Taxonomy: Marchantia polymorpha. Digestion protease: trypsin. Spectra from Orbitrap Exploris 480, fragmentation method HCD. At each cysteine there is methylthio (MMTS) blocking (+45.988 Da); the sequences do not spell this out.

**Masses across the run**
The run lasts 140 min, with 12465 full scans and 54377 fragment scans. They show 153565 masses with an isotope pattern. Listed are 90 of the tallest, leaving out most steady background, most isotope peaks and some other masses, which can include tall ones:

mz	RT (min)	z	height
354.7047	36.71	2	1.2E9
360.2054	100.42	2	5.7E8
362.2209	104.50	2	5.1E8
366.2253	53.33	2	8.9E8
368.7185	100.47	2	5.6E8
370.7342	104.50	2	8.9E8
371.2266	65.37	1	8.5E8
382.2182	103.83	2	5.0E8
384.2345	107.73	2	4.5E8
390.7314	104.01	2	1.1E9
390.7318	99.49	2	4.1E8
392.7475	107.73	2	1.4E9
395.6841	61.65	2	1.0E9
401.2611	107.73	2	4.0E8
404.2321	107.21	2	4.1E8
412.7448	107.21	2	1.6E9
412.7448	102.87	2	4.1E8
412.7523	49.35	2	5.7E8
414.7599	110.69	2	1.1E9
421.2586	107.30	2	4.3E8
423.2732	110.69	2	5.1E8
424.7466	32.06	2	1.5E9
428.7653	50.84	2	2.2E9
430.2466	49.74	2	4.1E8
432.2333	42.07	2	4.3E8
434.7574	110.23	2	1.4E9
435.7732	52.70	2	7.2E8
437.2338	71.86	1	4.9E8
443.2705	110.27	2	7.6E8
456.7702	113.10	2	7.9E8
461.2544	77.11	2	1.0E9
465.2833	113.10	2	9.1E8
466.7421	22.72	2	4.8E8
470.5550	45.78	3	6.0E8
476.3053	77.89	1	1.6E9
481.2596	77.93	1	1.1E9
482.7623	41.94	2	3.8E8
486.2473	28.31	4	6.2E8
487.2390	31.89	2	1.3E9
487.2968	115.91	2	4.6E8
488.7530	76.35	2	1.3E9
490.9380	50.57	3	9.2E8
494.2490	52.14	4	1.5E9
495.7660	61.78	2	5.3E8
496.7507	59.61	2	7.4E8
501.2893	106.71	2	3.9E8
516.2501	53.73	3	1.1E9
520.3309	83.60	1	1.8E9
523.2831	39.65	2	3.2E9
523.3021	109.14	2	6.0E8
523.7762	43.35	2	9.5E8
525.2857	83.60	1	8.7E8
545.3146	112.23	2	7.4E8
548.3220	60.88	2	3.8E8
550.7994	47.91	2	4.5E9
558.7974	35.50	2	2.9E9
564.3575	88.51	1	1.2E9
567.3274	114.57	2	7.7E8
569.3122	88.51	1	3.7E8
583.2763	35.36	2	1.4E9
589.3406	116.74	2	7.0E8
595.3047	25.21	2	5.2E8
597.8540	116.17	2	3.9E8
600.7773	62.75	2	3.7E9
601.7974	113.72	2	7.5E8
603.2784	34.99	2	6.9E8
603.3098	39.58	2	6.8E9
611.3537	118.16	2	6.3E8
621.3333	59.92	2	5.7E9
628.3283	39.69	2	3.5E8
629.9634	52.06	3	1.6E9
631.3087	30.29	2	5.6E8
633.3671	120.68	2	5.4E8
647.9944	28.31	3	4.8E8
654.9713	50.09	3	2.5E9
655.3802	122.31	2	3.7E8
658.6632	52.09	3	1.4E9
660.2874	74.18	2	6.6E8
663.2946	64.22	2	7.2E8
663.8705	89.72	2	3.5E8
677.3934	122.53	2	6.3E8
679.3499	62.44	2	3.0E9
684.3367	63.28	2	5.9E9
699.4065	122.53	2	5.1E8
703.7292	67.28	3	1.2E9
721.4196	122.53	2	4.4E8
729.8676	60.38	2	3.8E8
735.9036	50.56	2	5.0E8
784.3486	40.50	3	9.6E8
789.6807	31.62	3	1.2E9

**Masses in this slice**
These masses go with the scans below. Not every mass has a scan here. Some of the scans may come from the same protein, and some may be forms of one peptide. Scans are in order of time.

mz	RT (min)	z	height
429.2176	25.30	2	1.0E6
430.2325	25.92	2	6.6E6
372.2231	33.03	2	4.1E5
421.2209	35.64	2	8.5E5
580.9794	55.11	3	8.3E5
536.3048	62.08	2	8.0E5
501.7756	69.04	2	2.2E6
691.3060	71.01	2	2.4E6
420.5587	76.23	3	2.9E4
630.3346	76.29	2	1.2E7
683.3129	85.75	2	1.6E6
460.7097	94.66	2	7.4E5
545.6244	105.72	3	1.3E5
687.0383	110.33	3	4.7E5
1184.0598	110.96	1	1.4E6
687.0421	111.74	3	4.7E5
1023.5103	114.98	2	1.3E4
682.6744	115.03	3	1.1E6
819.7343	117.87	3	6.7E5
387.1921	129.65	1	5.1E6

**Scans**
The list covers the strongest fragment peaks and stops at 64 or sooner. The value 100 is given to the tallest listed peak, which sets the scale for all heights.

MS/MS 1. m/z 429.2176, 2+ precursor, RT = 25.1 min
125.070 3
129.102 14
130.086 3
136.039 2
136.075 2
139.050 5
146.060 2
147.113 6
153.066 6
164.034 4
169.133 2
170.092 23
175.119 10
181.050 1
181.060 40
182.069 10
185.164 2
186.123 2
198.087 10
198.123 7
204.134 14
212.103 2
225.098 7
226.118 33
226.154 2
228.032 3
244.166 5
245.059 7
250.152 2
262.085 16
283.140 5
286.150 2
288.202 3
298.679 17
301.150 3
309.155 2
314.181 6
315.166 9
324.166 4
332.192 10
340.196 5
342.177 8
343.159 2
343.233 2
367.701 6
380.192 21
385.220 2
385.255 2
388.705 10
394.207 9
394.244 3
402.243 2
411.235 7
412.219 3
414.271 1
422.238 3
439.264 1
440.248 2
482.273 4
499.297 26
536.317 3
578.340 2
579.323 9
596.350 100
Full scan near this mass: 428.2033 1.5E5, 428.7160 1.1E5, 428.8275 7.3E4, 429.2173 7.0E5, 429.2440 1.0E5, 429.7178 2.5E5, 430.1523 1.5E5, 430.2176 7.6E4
Fragment assignments: 175.12 y1, 288.20 y2, 402.24 y3, 499.30 y4, 250.15 y4(2+), 596.35 y5, 298.68 y5(2+), 262.09 b2, 385.22 y3-NH3, 482.27 y4-NH3, 579.32 y5-NH3, 198.09 b2-CH4SO, 245.06 b2-NH3, 309.16 PPN internal, 422.24 PPNI internal
Likeliest peptide: NM[Oxidation]PPNIR (99%)
From: Protein kinase domain-containing protein (AXG93_3857s1210, A0A176W4E0)

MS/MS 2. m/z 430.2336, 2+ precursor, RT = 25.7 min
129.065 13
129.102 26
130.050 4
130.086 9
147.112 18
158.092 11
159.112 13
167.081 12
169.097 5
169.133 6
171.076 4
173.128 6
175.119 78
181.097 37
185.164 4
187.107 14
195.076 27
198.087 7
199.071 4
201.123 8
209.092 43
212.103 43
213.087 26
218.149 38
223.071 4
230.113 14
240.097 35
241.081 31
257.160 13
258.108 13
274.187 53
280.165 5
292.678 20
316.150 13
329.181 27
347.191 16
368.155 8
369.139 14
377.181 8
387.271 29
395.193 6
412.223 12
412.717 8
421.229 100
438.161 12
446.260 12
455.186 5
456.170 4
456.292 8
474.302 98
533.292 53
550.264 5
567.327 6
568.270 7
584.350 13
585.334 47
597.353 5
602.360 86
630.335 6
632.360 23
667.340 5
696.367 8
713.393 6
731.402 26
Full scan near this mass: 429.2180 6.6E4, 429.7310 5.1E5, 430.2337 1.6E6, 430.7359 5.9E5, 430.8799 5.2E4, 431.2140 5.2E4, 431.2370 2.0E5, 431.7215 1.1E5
Fragment assignments: 175.12 y1, 274.19 y2, 387.27 y3, 474.30 y4, 602.36 y5, 731.40 y6, 258.11 b2, 158.09 y1-NH3, 257.16 y2-NH3, 456.29 y4-H2O, 584.35 y5-H2O, 585.33 y5-NH3, 292.68 y5-H2O(2+), 713.39 y6-H2O, 240.10 b2-H2O, 241.08 b2-NH3, 368.16 b3-H2O, 369.14 b3-NH3, 455.19 b4-H2O, 456.17 b4-NH3, 568.27 b5-H2O, 667.34 b6-H2O, 230.11 a2, 421.23 p-H2O(2+), 173.13 SL-CO internal, 201.12 SL internal, 329.18 QSL internal
Likeliest peptide: QEQSLVR (99%)
From: Protein kinase domain-containing protein (AXG93_3857s1210, A0A176W4E0)
Probably mixed in: EPVSVEAK (2+, m/z 429.73): 147.11 y1, 218.15 y2, 347.19 y3, 446.26 y4, 533.29 y5, 632.36 y6

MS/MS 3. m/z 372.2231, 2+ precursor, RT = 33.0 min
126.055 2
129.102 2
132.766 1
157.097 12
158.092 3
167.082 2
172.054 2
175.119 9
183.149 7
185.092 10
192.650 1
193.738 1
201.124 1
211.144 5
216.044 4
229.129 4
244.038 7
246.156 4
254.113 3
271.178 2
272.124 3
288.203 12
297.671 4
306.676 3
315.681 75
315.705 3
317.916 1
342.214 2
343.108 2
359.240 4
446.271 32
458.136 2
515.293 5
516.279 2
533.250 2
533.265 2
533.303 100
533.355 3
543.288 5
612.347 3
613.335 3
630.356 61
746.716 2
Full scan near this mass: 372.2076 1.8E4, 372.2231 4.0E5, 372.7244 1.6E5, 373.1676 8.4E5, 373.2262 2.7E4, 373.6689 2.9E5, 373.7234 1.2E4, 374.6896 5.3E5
Fragment assignments: 175.12 y1, 246.16 y2, 359.24 y3, 446.27 y4, 533.30 y5, 630.36 y6, 315.68 y6(2+), 211.14 b2, 158.09 y1-NH3, 229.13 y2-NH3, 342.21 y3-NH3, 515.29 y5-H2O, 516.28 y5-NH3, 612.35 y6-H2O, 613.34 y6-NH3, 306.68 y6-H2O(2+), 183.15 a2, 157.10 PS-CO internal, 167.08 PS-H2O internal, 185.09 PS internal, 201.12 SI internal, 254.11 PSS-H2O internal, 272.12 PSS internal
Likeliest peptide: IPSSIAR (99%)
From: Band 7 domain-containing protein (AXG93_1793s1200, A0A176WG14)

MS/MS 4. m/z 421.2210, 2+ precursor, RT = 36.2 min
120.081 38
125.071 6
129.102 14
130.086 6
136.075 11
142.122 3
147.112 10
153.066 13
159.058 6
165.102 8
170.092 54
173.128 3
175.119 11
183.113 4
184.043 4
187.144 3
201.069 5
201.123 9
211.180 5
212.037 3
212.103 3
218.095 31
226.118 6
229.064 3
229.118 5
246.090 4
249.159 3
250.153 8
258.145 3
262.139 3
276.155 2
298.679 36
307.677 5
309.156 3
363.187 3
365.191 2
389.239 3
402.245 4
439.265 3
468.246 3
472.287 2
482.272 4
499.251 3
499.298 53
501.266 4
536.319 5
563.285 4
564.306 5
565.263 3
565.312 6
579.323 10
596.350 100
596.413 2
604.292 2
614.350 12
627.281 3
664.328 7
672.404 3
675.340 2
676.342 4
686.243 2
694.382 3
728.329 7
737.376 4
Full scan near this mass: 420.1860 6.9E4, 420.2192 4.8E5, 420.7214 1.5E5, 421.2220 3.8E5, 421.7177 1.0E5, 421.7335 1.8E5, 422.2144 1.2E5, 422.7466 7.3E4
Compared with scan 1, the neutral mass is about 15.99 Da lighter. Recurring here: that scan's y1, y3, y4, y4(2+), y5 and y5(2+). Shifted by that mass: that scan's b2 to 246.09.
Fragment assignments: 175.12 y1, 402.25 y3, 499.30 y4, 250.15 y4(2+), 596.35 y5, 298.68 y5(2+), 246.09 b2, 482.27 y4-NH3, 579.32 y5-NH3, 229.06 b2-NH3, 218.10 a2, 212.10 PN internal, 309.16 PPN internal
Likeliest peptide: NMPPNIR (90%)
From: Protein kinase domain-containing protein (AXG93_3857s1210, A0A176W4E0)

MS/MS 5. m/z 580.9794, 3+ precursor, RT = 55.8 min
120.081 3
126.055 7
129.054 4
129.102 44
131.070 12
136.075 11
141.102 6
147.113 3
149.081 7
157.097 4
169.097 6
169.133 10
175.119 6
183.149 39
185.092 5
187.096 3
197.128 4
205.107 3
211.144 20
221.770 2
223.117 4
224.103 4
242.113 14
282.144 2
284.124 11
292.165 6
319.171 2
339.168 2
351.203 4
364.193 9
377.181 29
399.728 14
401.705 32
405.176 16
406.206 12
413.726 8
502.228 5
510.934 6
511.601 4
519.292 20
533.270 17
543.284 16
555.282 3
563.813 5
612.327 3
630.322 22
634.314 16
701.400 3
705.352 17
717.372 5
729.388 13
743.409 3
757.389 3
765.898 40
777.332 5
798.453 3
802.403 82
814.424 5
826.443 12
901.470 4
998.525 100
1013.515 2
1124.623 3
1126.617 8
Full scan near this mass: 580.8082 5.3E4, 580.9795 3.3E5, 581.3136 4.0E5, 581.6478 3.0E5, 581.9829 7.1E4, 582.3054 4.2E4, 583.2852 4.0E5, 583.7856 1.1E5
Fragment assignments: 175.12 y1, 319.17 y3, 406.21 y4, 519.29 y5, 634.31 y6, 705.35 y7, 802.40 y8, 401.71 y8(2+), 901.47 y9, 998.53 y10, 1126.62 y11, 563.81 y11(2+), 717.37 y14(2+), 765.90 y15(2+), 510.93 y15(3+), 814.42 y16(2+), 543.28 y16(3+), 211.14 b2, 743.41 b7, 757.39 y15-NH3(2+), 183.15 a2, 141.10 PA-CO internal, 157.10 PS-CO internal, 169.10 PA internal, 169.13 PV-CO internal, 185.09 PS internal, 197.13 PV internal, 224.10 PSG-H2O internal, 242.11 PSG internal, 282.14 PPS internal, 284.12 PAD internal, 292.17 YK internal, 339.17 PPSG internal, 405.18 PSGY internal, 502.23 PPSGY internal, 533.27 PSGYK internal, 630.32 PPSGYK internal, 136.08 imm(Y)
Likeliest peptide: LPPSGYKPVPADISSGR (99%)
From: Protein kinase domain-containing protein (AXG93_3857s1210, A0A176W4E0)

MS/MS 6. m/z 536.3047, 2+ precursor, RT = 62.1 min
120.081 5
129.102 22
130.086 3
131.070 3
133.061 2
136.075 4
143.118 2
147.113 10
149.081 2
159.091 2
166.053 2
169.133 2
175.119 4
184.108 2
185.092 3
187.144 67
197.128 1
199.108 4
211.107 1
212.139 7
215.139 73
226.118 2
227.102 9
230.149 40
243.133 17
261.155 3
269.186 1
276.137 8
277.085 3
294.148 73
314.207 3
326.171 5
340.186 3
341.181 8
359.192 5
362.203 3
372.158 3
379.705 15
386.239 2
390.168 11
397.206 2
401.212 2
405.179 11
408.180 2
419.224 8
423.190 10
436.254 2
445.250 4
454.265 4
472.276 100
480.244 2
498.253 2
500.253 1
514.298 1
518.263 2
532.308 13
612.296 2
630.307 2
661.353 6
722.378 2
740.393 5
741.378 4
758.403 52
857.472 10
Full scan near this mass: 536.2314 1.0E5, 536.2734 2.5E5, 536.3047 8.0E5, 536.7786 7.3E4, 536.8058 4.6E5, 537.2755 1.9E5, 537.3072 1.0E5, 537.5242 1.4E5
Fragment assignments: 147.11 y1, 261.16 y2, 362.20 y3, 419.22 y4, 532.31 y5, 661.35 y6, 758.40 y7, 379.71 y7(2+), 857.47 y8, 215.14 b2, 314.21 b3, 129.10 y1-H2O, 130.09 y1-NH3, 401.21 y4-H2O, 514.30 y5-H2O, 740.39 y7-H2O, 741.38 y7-NH3, 197.13 b2-H2O, 187.14 a2, 199.11 PE-CO internal, 227.10 PE internal, 243.13 EL internal, 326.17 VPE internal, 340.19 PEL internal, 397.21 PELG internal, 498.25 PELGT internal, 612.30 PELGTN internal
Likeliest peptide: TLVPELGTNK (99%)
From: Methyltransferase (AXG93_3791s1070, A0A176WNM5)

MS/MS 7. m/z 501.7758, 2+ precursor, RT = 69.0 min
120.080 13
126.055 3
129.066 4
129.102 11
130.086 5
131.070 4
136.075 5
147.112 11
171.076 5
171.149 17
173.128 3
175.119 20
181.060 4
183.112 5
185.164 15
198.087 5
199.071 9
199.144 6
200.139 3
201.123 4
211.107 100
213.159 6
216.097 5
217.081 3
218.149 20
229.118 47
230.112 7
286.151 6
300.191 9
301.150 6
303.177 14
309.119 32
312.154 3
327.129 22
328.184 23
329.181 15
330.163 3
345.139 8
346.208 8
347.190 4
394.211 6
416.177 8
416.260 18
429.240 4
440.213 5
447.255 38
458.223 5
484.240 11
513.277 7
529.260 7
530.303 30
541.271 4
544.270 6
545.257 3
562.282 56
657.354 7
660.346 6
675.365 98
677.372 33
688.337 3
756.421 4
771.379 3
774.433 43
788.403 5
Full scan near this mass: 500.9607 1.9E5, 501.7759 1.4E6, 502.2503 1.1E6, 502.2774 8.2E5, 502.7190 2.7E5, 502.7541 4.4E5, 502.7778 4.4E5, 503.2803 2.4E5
Fragment assignments: 147.11 y1, 218.15 y2, 346.21 y3, 447.26 y4, 562.28 y5, 675.37 y6, 774.43 y7, 229.12 b2, 328.18 b3, 129.10 y1-H2O, 130.09 y1-NH3, 200.14 y2-H2O, 329.18 y3-NH3, 429.24 y4-H2O, 544.27 y5-H2O, 545.26 y5-NH3, 756.42 y7-H2O, 211.11 b2-H2O, 201.12 a2, 300.19 a3, 171.15 VV-CO internal, 185.16 VL-CO internal, 199.07 DT-H2O internal, 199.14 VV internal, 213.16 VL internal, 217.08 DT internal, 230.11 TQ internal, 301.15 TQA internal, 312.15 LDT-H2O internal, 327.13 DTQ-H2O internal, 330.16 LDT internal, 345.14 DTQ internal, 416.18 DTQA internal, 458.22 LDTQ internal
Likeliest peptide: [Acetyl]-SVVLDTQAK (99%)
From: CCHC-type domain-containing protein (AXG93_2415s1580, A0A176VXF6)

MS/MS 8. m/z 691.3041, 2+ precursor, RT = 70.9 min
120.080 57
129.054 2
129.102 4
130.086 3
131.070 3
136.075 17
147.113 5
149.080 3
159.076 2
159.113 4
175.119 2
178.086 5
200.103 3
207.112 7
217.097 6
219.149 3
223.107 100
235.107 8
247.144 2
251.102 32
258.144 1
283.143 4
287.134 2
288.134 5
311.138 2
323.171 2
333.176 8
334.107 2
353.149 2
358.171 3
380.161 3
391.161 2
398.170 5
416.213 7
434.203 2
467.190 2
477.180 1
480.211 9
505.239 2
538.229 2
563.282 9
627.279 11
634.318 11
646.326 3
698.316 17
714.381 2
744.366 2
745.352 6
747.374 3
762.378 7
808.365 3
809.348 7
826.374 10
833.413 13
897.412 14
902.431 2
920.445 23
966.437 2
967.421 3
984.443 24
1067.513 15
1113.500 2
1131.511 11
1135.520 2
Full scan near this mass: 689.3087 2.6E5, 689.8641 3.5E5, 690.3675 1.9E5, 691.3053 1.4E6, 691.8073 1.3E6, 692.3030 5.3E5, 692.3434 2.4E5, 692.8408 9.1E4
Fragment assignments: 147.11 y1, 333.18 y3, 480.21 y4, 627.28 y5, 698.32 y6, 826.37 y7, 897.41 y8, 984.44 y9, 1131.51 y10, 251.10 b2, 398.17 b3, 129.10 y1-H2O, 130.09 y1-NH3, 258.14 y2-H2O, 416.21 y4-CH4SO, 563.28 y5-CH4SO, 634.32 y6-CH4SO, 762.38 y7-CH4SO, 808.37 y7-H2O, 809.35 y7-NH3, 833.41 y8-CH4SO, 920.45 y9-CH4SO, 966.44 y9-H2O, 967.42 y9-NH3, 1067.51 y10-CH4SO, 1113.50 y10-H2O, 380.16 b3-H2O, 467.19 b4-H2O, 538.23 b5-H2O, 223.11 a2, 159.08 SA internal, 200.10 AQ internal, 207.11 FS-CO internal, 217.10 FS-H2O internal, 235.11 FS internal, 283.14 YF-CO internal, 287.13 SAQ internal, 311.14 YF internal, 334.11 M[Oxidation]GE internal, 358.17 SAQA internal, 434.20 FSAQ internal, 120.08 imm(F), 136.08 imm(Y)
Likeliest peptide: SYFSAQAFM[Oxidation]GEK (99%)
From: Protein kinase domain-containing protein (AXG93_3857s1210, A0A176W4E0)

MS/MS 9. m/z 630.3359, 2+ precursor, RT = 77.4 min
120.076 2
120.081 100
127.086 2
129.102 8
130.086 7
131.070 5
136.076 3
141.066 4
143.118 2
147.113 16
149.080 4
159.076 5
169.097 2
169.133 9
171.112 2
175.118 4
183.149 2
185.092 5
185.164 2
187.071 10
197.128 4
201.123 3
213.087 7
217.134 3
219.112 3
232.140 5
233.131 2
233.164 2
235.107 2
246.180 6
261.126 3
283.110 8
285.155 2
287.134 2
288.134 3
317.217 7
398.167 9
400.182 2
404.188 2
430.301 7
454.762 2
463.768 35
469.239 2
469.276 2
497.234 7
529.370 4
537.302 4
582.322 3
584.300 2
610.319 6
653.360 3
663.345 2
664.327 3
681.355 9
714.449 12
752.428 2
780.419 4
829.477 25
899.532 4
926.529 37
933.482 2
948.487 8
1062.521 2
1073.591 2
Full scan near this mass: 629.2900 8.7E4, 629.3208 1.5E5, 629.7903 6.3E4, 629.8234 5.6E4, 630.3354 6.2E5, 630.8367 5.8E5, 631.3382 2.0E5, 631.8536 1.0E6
Fragment assignments: 147.11 y1, 246.18 y2, 317.22 y3, 430.30 y4, 529.37 y5, 714.45 y7, 829.48 y8, 926.53 y9, 463.77 y9(2+), 1073.59 y10, 537.30 y10(2+), 187.07 b2, 129.10 y1-H2O, 130.09 y1-NH3, 454.76 y9-H2O(2+), 159.08 a2, 143.12 AV-CO internal, 171.11 AV internal, 185.09 PD-CO internal, 213.09 PD internal, 285.16 GQV internal, 398.17 PDGQ internal, 400.18 DGQV internal, 497.23 PDGQV internal, 610.32 PDGQVL internal, 120.08 imm(F)
Likeliest peptide: ADFPDGQVLAVK (99%)
From: Protein kinase domain-containing protein (AXG93_3857s1210, A0A176W4E0)

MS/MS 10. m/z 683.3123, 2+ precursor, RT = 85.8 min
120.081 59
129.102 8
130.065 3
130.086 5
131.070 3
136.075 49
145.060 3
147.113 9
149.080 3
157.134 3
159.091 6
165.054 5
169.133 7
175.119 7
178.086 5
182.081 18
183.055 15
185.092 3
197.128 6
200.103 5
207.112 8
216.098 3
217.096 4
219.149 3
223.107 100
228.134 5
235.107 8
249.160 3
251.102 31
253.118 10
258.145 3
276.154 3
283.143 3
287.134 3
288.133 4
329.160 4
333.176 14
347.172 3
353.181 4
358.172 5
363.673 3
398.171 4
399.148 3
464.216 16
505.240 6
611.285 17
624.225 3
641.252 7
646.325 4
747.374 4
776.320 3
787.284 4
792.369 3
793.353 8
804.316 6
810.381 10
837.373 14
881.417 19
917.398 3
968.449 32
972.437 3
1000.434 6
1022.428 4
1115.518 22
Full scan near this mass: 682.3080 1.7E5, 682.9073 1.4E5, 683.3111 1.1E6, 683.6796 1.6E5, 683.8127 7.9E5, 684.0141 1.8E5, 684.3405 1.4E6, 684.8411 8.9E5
Relative to scan 8, the neutral mass is about 15.98 Da lighter. Recurring here: scan 8's b2, b3, y1 and y3. Shifted by that mass: scan 8's y4 to 464.22, y5 to 611.29, y7 to 810.38, y8 to 881.42, y9 to 968.45.
Fragment assignments: 147.11 y1, 276.15 y2, 333.18 y3, 464.22 y4, 611.29 y5, 810.38 y7, 881.42 y8, 968.45 y9, 1115.52 y10, 251.10 b2, 398.17 b3, 129.10 y1-H2O, 130.09 y1-NH3, 258.15 y2-H2O, 792.37 y7-H2O, 793.35 y7-NH3, 223.11 a2, 200.10 AQ internal, 207.11 FS-CO internal, 217.10 FS-H2O internal, 235.11 FS internal, 287.13 SAQ internal, 347.17 QAF internal, 358.17 SAQA internal, 120.08 imm(F), 136.08 imm(Y)
Likeliest peptide: SYFSAQAFMGEK (99%)
From: Protein kinase domain-containing protein (AXG93_3857s1210, A0A176W4E0)

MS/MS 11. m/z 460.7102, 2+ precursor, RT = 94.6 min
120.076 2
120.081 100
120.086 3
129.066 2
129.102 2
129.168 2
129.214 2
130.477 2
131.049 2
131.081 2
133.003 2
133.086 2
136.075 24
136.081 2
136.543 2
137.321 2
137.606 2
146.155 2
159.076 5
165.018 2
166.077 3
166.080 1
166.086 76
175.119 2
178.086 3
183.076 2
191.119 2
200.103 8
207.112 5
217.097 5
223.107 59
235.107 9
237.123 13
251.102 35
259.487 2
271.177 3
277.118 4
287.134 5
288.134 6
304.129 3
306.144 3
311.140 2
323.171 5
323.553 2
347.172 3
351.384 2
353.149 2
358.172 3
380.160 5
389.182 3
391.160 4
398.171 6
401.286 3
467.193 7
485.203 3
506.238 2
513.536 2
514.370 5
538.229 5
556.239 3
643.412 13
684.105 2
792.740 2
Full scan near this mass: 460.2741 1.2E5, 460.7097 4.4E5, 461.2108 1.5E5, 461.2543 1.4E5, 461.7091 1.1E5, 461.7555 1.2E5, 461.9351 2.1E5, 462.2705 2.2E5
Against scan 10, this peptide measures about 445.20 Da lighter. The peaks in common include scan 10's b2 and b3. Moved by the same mass: scan 10's y5 to 166.09 (y1 here).
Fragment assignments: 166.09 y1, 237.12 y2, 251.10 b2, 398.17 b3, 485.20 b4, 556.24 b5, 347.17 y3-H2O, 380.16 b3-H2O, 467.19 b4-H2O, 538.23 b5-H2O, 223.11 a2, 131.08 SA-CO internal, 159.08 SA internal, 200.10 AQ internal, 207.11 FS-CO internal, 217.10 FS-H2O internal, 235.11 FS internal, 287.13 SAQ internal, 288.13 FSA-H2O internal, 306.14 FSA internal, 311.14 YF internal, 358.17 SAQA internal, 120.08 imm(F), 136.08 imm(Y)
Likeliest peptide: SYFSAQAF (99%)
From: Protein kinase domain-containing protein (AXG93_3857s1210, A0A176W4E0)

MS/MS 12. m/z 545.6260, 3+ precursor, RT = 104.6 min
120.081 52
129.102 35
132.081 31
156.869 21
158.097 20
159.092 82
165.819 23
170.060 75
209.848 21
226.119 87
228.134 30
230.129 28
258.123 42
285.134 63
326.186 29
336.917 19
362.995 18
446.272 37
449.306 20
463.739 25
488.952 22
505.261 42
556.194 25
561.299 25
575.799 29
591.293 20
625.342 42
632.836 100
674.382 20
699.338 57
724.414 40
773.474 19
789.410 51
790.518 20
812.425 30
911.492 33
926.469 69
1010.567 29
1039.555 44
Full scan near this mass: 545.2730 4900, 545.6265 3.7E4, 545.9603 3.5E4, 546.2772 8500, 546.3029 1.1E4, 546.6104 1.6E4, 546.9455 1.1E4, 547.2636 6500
Fragment assignments: 446.27 y4, 561.30 y5, 674.38 y6, 789.41 y7, 926.47 y8, 463.74 y8(2+), 1039.56 y9, 632.84 y11(2+), 258.12 b2, 575.80 y10-NH3(2+), 230.13 a2, 591.29 PQLHD internal, 159.09 imm(W)
Likeliest peptide: WAIPQLHDIDALSR (99%)
From: Protein kinase domain-containing protein (AXG93_3857s1210, A0A176W4E0)

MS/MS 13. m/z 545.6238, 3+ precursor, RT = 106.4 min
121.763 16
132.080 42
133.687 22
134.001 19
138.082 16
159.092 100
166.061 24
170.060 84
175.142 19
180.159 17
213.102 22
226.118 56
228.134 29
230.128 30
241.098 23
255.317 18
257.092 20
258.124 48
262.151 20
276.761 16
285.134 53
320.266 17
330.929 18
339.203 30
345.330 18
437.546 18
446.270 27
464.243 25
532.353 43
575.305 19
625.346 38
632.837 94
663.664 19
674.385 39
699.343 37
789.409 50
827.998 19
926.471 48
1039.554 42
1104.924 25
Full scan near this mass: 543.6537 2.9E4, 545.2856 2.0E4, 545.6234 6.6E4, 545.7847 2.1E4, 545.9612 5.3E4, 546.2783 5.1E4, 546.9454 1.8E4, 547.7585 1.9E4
Same precursor as scan 12, but 2 min later. Shared peaks include scan 12's b2, y4, y6, y7, y8, y9 and y11(2+).
Fragment assignments: 262.15 y2, 446.27 y4, 674.39 y6, 789.41 y7, 926.47 y8, 1039.55 y9, 632.84 y11(2+), 258.12 b2, 575.31 y10-H2O(2+), 230.13 a2, 339.20 IPQ internal, 159.09 imm(W)
Likeliest peptide: WAIPQLHDIDALSR (99%)
From: Protein kinase domain-containing protein (AXG93_3857s1210, A0A176W4E0)

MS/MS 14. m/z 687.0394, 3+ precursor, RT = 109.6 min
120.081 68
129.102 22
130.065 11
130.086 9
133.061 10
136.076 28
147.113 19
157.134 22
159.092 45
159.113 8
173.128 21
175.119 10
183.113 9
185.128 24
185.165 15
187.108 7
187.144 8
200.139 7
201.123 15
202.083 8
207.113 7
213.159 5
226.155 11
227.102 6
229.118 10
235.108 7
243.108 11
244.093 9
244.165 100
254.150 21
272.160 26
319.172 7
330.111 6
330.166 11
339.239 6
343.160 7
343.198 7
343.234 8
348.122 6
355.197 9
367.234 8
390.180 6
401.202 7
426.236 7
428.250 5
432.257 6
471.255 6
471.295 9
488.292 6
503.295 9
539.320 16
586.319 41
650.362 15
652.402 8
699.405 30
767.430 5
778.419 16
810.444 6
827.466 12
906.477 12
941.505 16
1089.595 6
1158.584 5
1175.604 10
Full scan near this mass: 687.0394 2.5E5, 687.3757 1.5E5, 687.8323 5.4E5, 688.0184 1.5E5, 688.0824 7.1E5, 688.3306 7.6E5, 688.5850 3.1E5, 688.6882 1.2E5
Fragment assignments: 147.11 y1, 244.17 y2, 343.23 y3, 471.30 y5, 586.32 y6, 699.41 y7, 827.47 y8, 941.51 y9, 471.26 y9(2+), 1175.60 y11, 185.13 b2, 272.16 b3, 129.10 y1-H2O, 130.09 y1-NH3, 226.16 y2-H2O, 1158.58 y11-NH3, 254.15 b3-H2O, 367.23 b4-H2O, 539.32 b6-H2O, 652.40 b7-H2O, 767.43 b8-H2O, 157.13 a2, 159.11 VS-CO internal, 173.13 SL-CO internal, 183.11 SL-H2O internal, 187.11 VS internal, 201.12 SL internal, 207.11 SF-CO internal, 229.12 ID internal, 235.11 SF internal, 243.11 NQ internal, 244.09 N[Deamidated]GA internal, 330.17 TID internal, 343.16 N[Deamidated]GAV internal, 343.20 ASLA internal, 390.18 FNQ internal, 401.20 ATID internal, 120.08 imm(F)
Likeliest peptide: LASLATIDVSFNQLN[Deamidated]GAVPK (99%)
From: Protein kinase domain-containing protein (AXG93_3857s1210, A0A176W4E0)

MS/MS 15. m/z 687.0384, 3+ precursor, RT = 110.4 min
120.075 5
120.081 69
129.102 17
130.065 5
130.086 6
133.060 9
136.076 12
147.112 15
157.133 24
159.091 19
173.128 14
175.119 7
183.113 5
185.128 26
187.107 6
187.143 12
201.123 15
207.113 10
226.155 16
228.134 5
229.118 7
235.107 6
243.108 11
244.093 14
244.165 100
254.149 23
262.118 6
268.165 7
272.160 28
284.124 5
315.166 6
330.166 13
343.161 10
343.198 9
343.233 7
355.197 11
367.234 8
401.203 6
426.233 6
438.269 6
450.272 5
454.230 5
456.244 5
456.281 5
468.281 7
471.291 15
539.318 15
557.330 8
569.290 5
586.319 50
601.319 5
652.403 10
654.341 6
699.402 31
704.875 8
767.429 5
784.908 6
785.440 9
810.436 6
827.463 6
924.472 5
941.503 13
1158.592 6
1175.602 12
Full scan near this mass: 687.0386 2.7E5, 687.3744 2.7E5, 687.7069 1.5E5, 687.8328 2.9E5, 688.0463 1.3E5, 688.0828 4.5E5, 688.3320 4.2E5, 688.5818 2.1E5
The same precursor as scan 14. The peaks in common include that scan's y2, y3, y5, y6, y7, y8, y9 and y11.
Fragment assignments: 147.11 y1, 244.17 y2, 343.23 y3, 471.29 y5, 586.32 y6, 699.40 y7, 827.46 y8, 941.50 y9, 1175.60 y11, 185.13 b2, 272.16 b3, 456.28 b5, 557.33 b6, 785.44 b8, 129.10 y1-H2O, 130.09 y1-NH3, 226.16 y2-H2O, 569.29 y6-NH3, 810.44 y8-NH3, 924.47 y9-NH3, 254.15 b3-H2O, 367.23 b4-H2O, 438.27 b5-H2O, 539.32 b6-H2O, 652.40 b7-H2O, 767.43 b8-H2O, 157.13 a2, 173.13 SL-CO internal, 183.11 SL-H2O internal, 187.11 VS internal, 201.12 SL internal, 207.11 SF-CO internal, 228.13 GAV internal, 229.12 ID internal, 235.11 SF internal, 243.11 NQ internal, 244.09 N[Deamidated]GA internal, 262.12 FN internal, 268.17 AVP internal, 330.17 TID internal, 343.16 N[Deamidated]GAV internal, 343.20 ASLA internal, 401.20 ATID internal, 120.08 imm(F)
Likeliest peptide: LASLATIDVSFNQLN[Deamidated]GAVPK (99%)
From: Protein kinase domain-containing protein (AXG93_3857s1210, A0A176W4E0)

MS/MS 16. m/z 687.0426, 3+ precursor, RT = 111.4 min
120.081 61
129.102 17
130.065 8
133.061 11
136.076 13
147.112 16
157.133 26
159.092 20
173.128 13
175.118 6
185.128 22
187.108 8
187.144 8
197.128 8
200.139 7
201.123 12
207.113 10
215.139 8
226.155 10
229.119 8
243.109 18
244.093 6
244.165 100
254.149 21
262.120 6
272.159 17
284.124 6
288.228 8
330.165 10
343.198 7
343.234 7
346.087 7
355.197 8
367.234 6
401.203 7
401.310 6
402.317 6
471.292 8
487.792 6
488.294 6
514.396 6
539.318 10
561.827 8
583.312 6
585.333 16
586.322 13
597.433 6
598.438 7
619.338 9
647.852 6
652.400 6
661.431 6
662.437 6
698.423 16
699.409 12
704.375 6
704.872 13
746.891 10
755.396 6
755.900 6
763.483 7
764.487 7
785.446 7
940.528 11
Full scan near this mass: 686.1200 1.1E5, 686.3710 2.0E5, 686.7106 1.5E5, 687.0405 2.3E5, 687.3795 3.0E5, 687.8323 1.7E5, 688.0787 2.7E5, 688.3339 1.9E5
Fragment assignments: 147.11 y1, 244.17 y2, 343.23 y3, 471.29 y5, 585.33 y6, 698.42 y7, 940.53 y9, 185.13 b2, 272.16 b3, 785.45 b8, 129.10 y1-H2O, 226.16 y2-H2O, 254.15 b3-H2O, 367.23 b4-H2O, 539.32 b6-H2O, 652.40 b7-H2O, 157.13 a2, 173.13 SL-CO internal, 187.11 VS internal, 187.14 TI-CO internal, 197.13 VP internal, 201.12 SL internal, 215.14 TI internal, 229.12 ID internal, 243.11 NQ internal, 262.12 FN internal, 330.17 TID internal, 343.20 ASLA internal, 401.20 ATID internal, 120.08 imm(F)
Likeliest peptide: LASLATIDVSFNQLNGAVPK as its M+1 isotope (85%); alternatively LASLATIDVSFNQLN[Deamidated]GAVPK (10%)
The extra dalton could be deamidation or an isotope peak.
From: Protein kinase domain-containing protein (AXG93_3857s1210, A0A176W4E0)

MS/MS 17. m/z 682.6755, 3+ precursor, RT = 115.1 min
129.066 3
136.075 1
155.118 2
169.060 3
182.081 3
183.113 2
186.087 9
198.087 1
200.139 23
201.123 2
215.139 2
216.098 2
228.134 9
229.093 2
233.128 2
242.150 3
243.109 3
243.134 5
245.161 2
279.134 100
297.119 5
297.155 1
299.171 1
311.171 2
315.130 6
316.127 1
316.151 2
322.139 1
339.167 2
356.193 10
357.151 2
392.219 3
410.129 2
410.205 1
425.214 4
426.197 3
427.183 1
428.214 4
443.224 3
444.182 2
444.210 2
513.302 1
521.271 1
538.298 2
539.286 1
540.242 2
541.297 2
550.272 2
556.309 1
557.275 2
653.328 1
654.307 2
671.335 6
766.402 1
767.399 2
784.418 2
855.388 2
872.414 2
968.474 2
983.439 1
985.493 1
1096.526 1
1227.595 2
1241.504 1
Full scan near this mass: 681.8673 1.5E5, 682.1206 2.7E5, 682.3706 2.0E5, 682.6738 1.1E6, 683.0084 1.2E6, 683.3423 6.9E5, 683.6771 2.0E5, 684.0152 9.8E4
Fragment assignments: 182.08 y1, 279.13 y2, 392.22 y3, 228.13 b2, 356.19 b3, 443.22 b4, 556.31 b5, 671.34 b6, 784.42 b7, 985.49 b9, 1227.60 b11, 339.17 b3-NH3, 425.21 b4-H2O, 426.20 b4-NH3, 538.30 b5-H2O, 539.29 b5-NH3, 653.33 b6-H2O, 654.31 b6-NH3, 766.40 b7-H2O, 767.40 b7-NH3, 968.47 b9-NH3, 200.14 a2, 183.11 SL-H2O internal, 186.09 GQ internal, 198.09 QS-H2O internal, 201.12 SL internal, 215.14 LE-CO internal, 216.10 QS internal, 229.09 NN internal, 242.15 LQ internal, 243.11 NQ internal, 243.13 LE internal, 297.12 EGQ-H2O internal, 299.17 GQL internal, 315.13 EGQ internal, 316.13 SNN internal, 316.15 SLD internal, 357.15 NNQ internal, 428.21 QLEG internal, 444.18 SNNQ internal, 444.21 QSLD internal, 136.08 imm(Y)
Likeliest peptide: NLQSLDLSNNQLEGQLPY (99%)
From: Protein kinase domain-containing protein (AXG93_3857s1210, A0A176W4E0)

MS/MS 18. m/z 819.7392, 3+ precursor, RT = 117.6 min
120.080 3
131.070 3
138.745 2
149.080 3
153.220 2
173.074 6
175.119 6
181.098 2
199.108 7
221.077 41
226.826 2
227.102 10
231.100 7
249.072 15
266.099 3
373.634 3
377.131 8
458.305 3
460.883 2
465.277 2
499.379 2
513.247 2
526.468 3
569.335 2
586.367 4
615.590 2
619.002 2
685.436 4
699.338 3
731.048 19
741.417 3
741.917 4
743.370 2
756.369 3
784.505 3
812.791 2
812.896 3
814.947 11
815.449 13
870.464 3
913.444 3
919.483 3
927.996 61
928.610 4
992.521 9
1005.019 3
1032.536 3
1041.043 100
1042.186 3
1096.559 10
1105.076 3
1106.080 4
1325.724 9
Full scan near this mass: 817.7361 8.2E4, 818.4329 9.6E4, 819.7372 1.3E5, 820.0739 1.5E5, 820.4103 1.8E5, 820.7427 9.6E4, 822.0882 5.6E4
Fragment assignments: 175.12 y1, 458.31 y4, 586.37 y5, 685.44 y6, 784.51 y7, 1325.72 y12, 741.42 y13(2+), 814.95 y14(2+), 928.00 y16(2+), 992.52 y17(2+), 1041.04 y18(2+), 1105.08 y19(2+), 249.07 b2, 377.13 b3, 569.34 y5-NH3, 870.46 y15-H2O(2+), 919.48 y16-NH3(2+), 1032.54 y18-NH3(2+), 1096.56 y19-NH3(2+), 221.08 a2, 199.11 PE-CO internal, 227.10 PE internal, 756.37 PEPEFR internal, 120.08 imm(F), 741.92 y13(2+) 13C, 815.45 y14(2+) 13C
Likeliest peptide: CVQPEPEFRPPMSEVVQALVR (99%)
From: Protein kinase domain-containing protein (AXG93_3857s1210, A0A176W4E0)

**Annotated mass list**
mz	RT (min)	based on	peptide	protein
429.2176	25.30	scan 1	NM[Oxidation]PPNIR	Protein kinase domain-containing protein (A0A176W4E0)
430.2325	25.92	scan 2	QEQSLVR	Protein kinase domain-containing protein (A0A176W4E0)
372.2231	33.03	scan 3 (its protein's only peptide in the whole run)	IPSSIAR	Band 7 domain-containing protein (A0A176WG14) (rests on one peptide)
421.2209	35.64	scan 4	NMPPNIR	Protein kinase domain-containing protein (A0A176W4E0)
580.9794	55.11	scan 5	LPPSGYKPVPADISSGR	Protein kinase domain-containing protein (A0A176W4E0)
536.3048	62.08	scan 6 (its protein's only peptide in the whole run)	TLVPELGTNK	Methyltransferase (A0A176WNM5) (rests on one peptide)
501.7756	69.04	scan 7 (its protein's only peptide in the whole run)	[Acetyl]-SVVLDTQAK	CCHC-type domain-containing protein (A0A176VXF6) (rests on one peptide)
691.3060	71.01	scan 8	SYFSAQAFM[Oxidation]GEK	Protein kinase domain-containing protein (A0A176W4E0)
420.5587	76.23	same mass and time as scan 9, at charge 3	ADFPDGQVLAVK	Protein kinase domain-containing protein (A0A176W4E0)
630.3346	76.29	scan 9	ADFPDGQVLAVK	Protein kinase domain-containing protein (A0A176W4E0)
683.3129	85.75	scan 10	SYFSAQAFMGEK	Protein kinase domain-containing protein (A0A176W4E0)
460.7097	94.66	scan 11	SYFSAQAF	Protein kinase domain-containing protein (A0A176W4E0)
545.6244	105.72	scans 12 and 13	WAIPQLHDIDALSR	Protein kinase domain-containing protein (A0A176W4E0)
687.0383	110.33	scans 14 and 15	LASLATIDVSFNQLN[Deamidated]GAVPK	Protein kinase domain-containing protein (A0A176W4E0)
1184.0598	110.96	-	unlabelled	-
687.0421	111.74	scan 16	LASLATIDVSFNQLNGAVPK as its M+1 isotope	Protein kinase domain-containing protein (A0A176W4E0)
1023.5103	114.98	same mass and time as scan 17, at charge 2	NLQSLDLSNNQLEGQLPY	Protein kinase domain-containing protein (A0A176W4E0)
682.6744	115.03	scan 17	NLQSLDLSNNQLEGQLPY	Protein kinase domain-containing protein (A0A176W4E0)
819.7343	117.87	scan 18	CVQPEPEFRPPMSEVVQALVR	Protein kinase domain-containing protein (A0A176W4E0)
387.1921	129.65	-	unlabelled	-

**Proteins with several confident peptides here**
- Scans 1, 2, 4, 5, 8, 9, 10, 11, 12, 13, 14, 15, 16, 17 and 18: 10 peptides of Protein kinase domain-containing protein (AXG93_3857s1210, A0A176W4E0). These scans cover residues 563-587, 631-650, 796-807, 825-841, 886-897, 1081-1101 and 1126-1146 of its 1180 residues.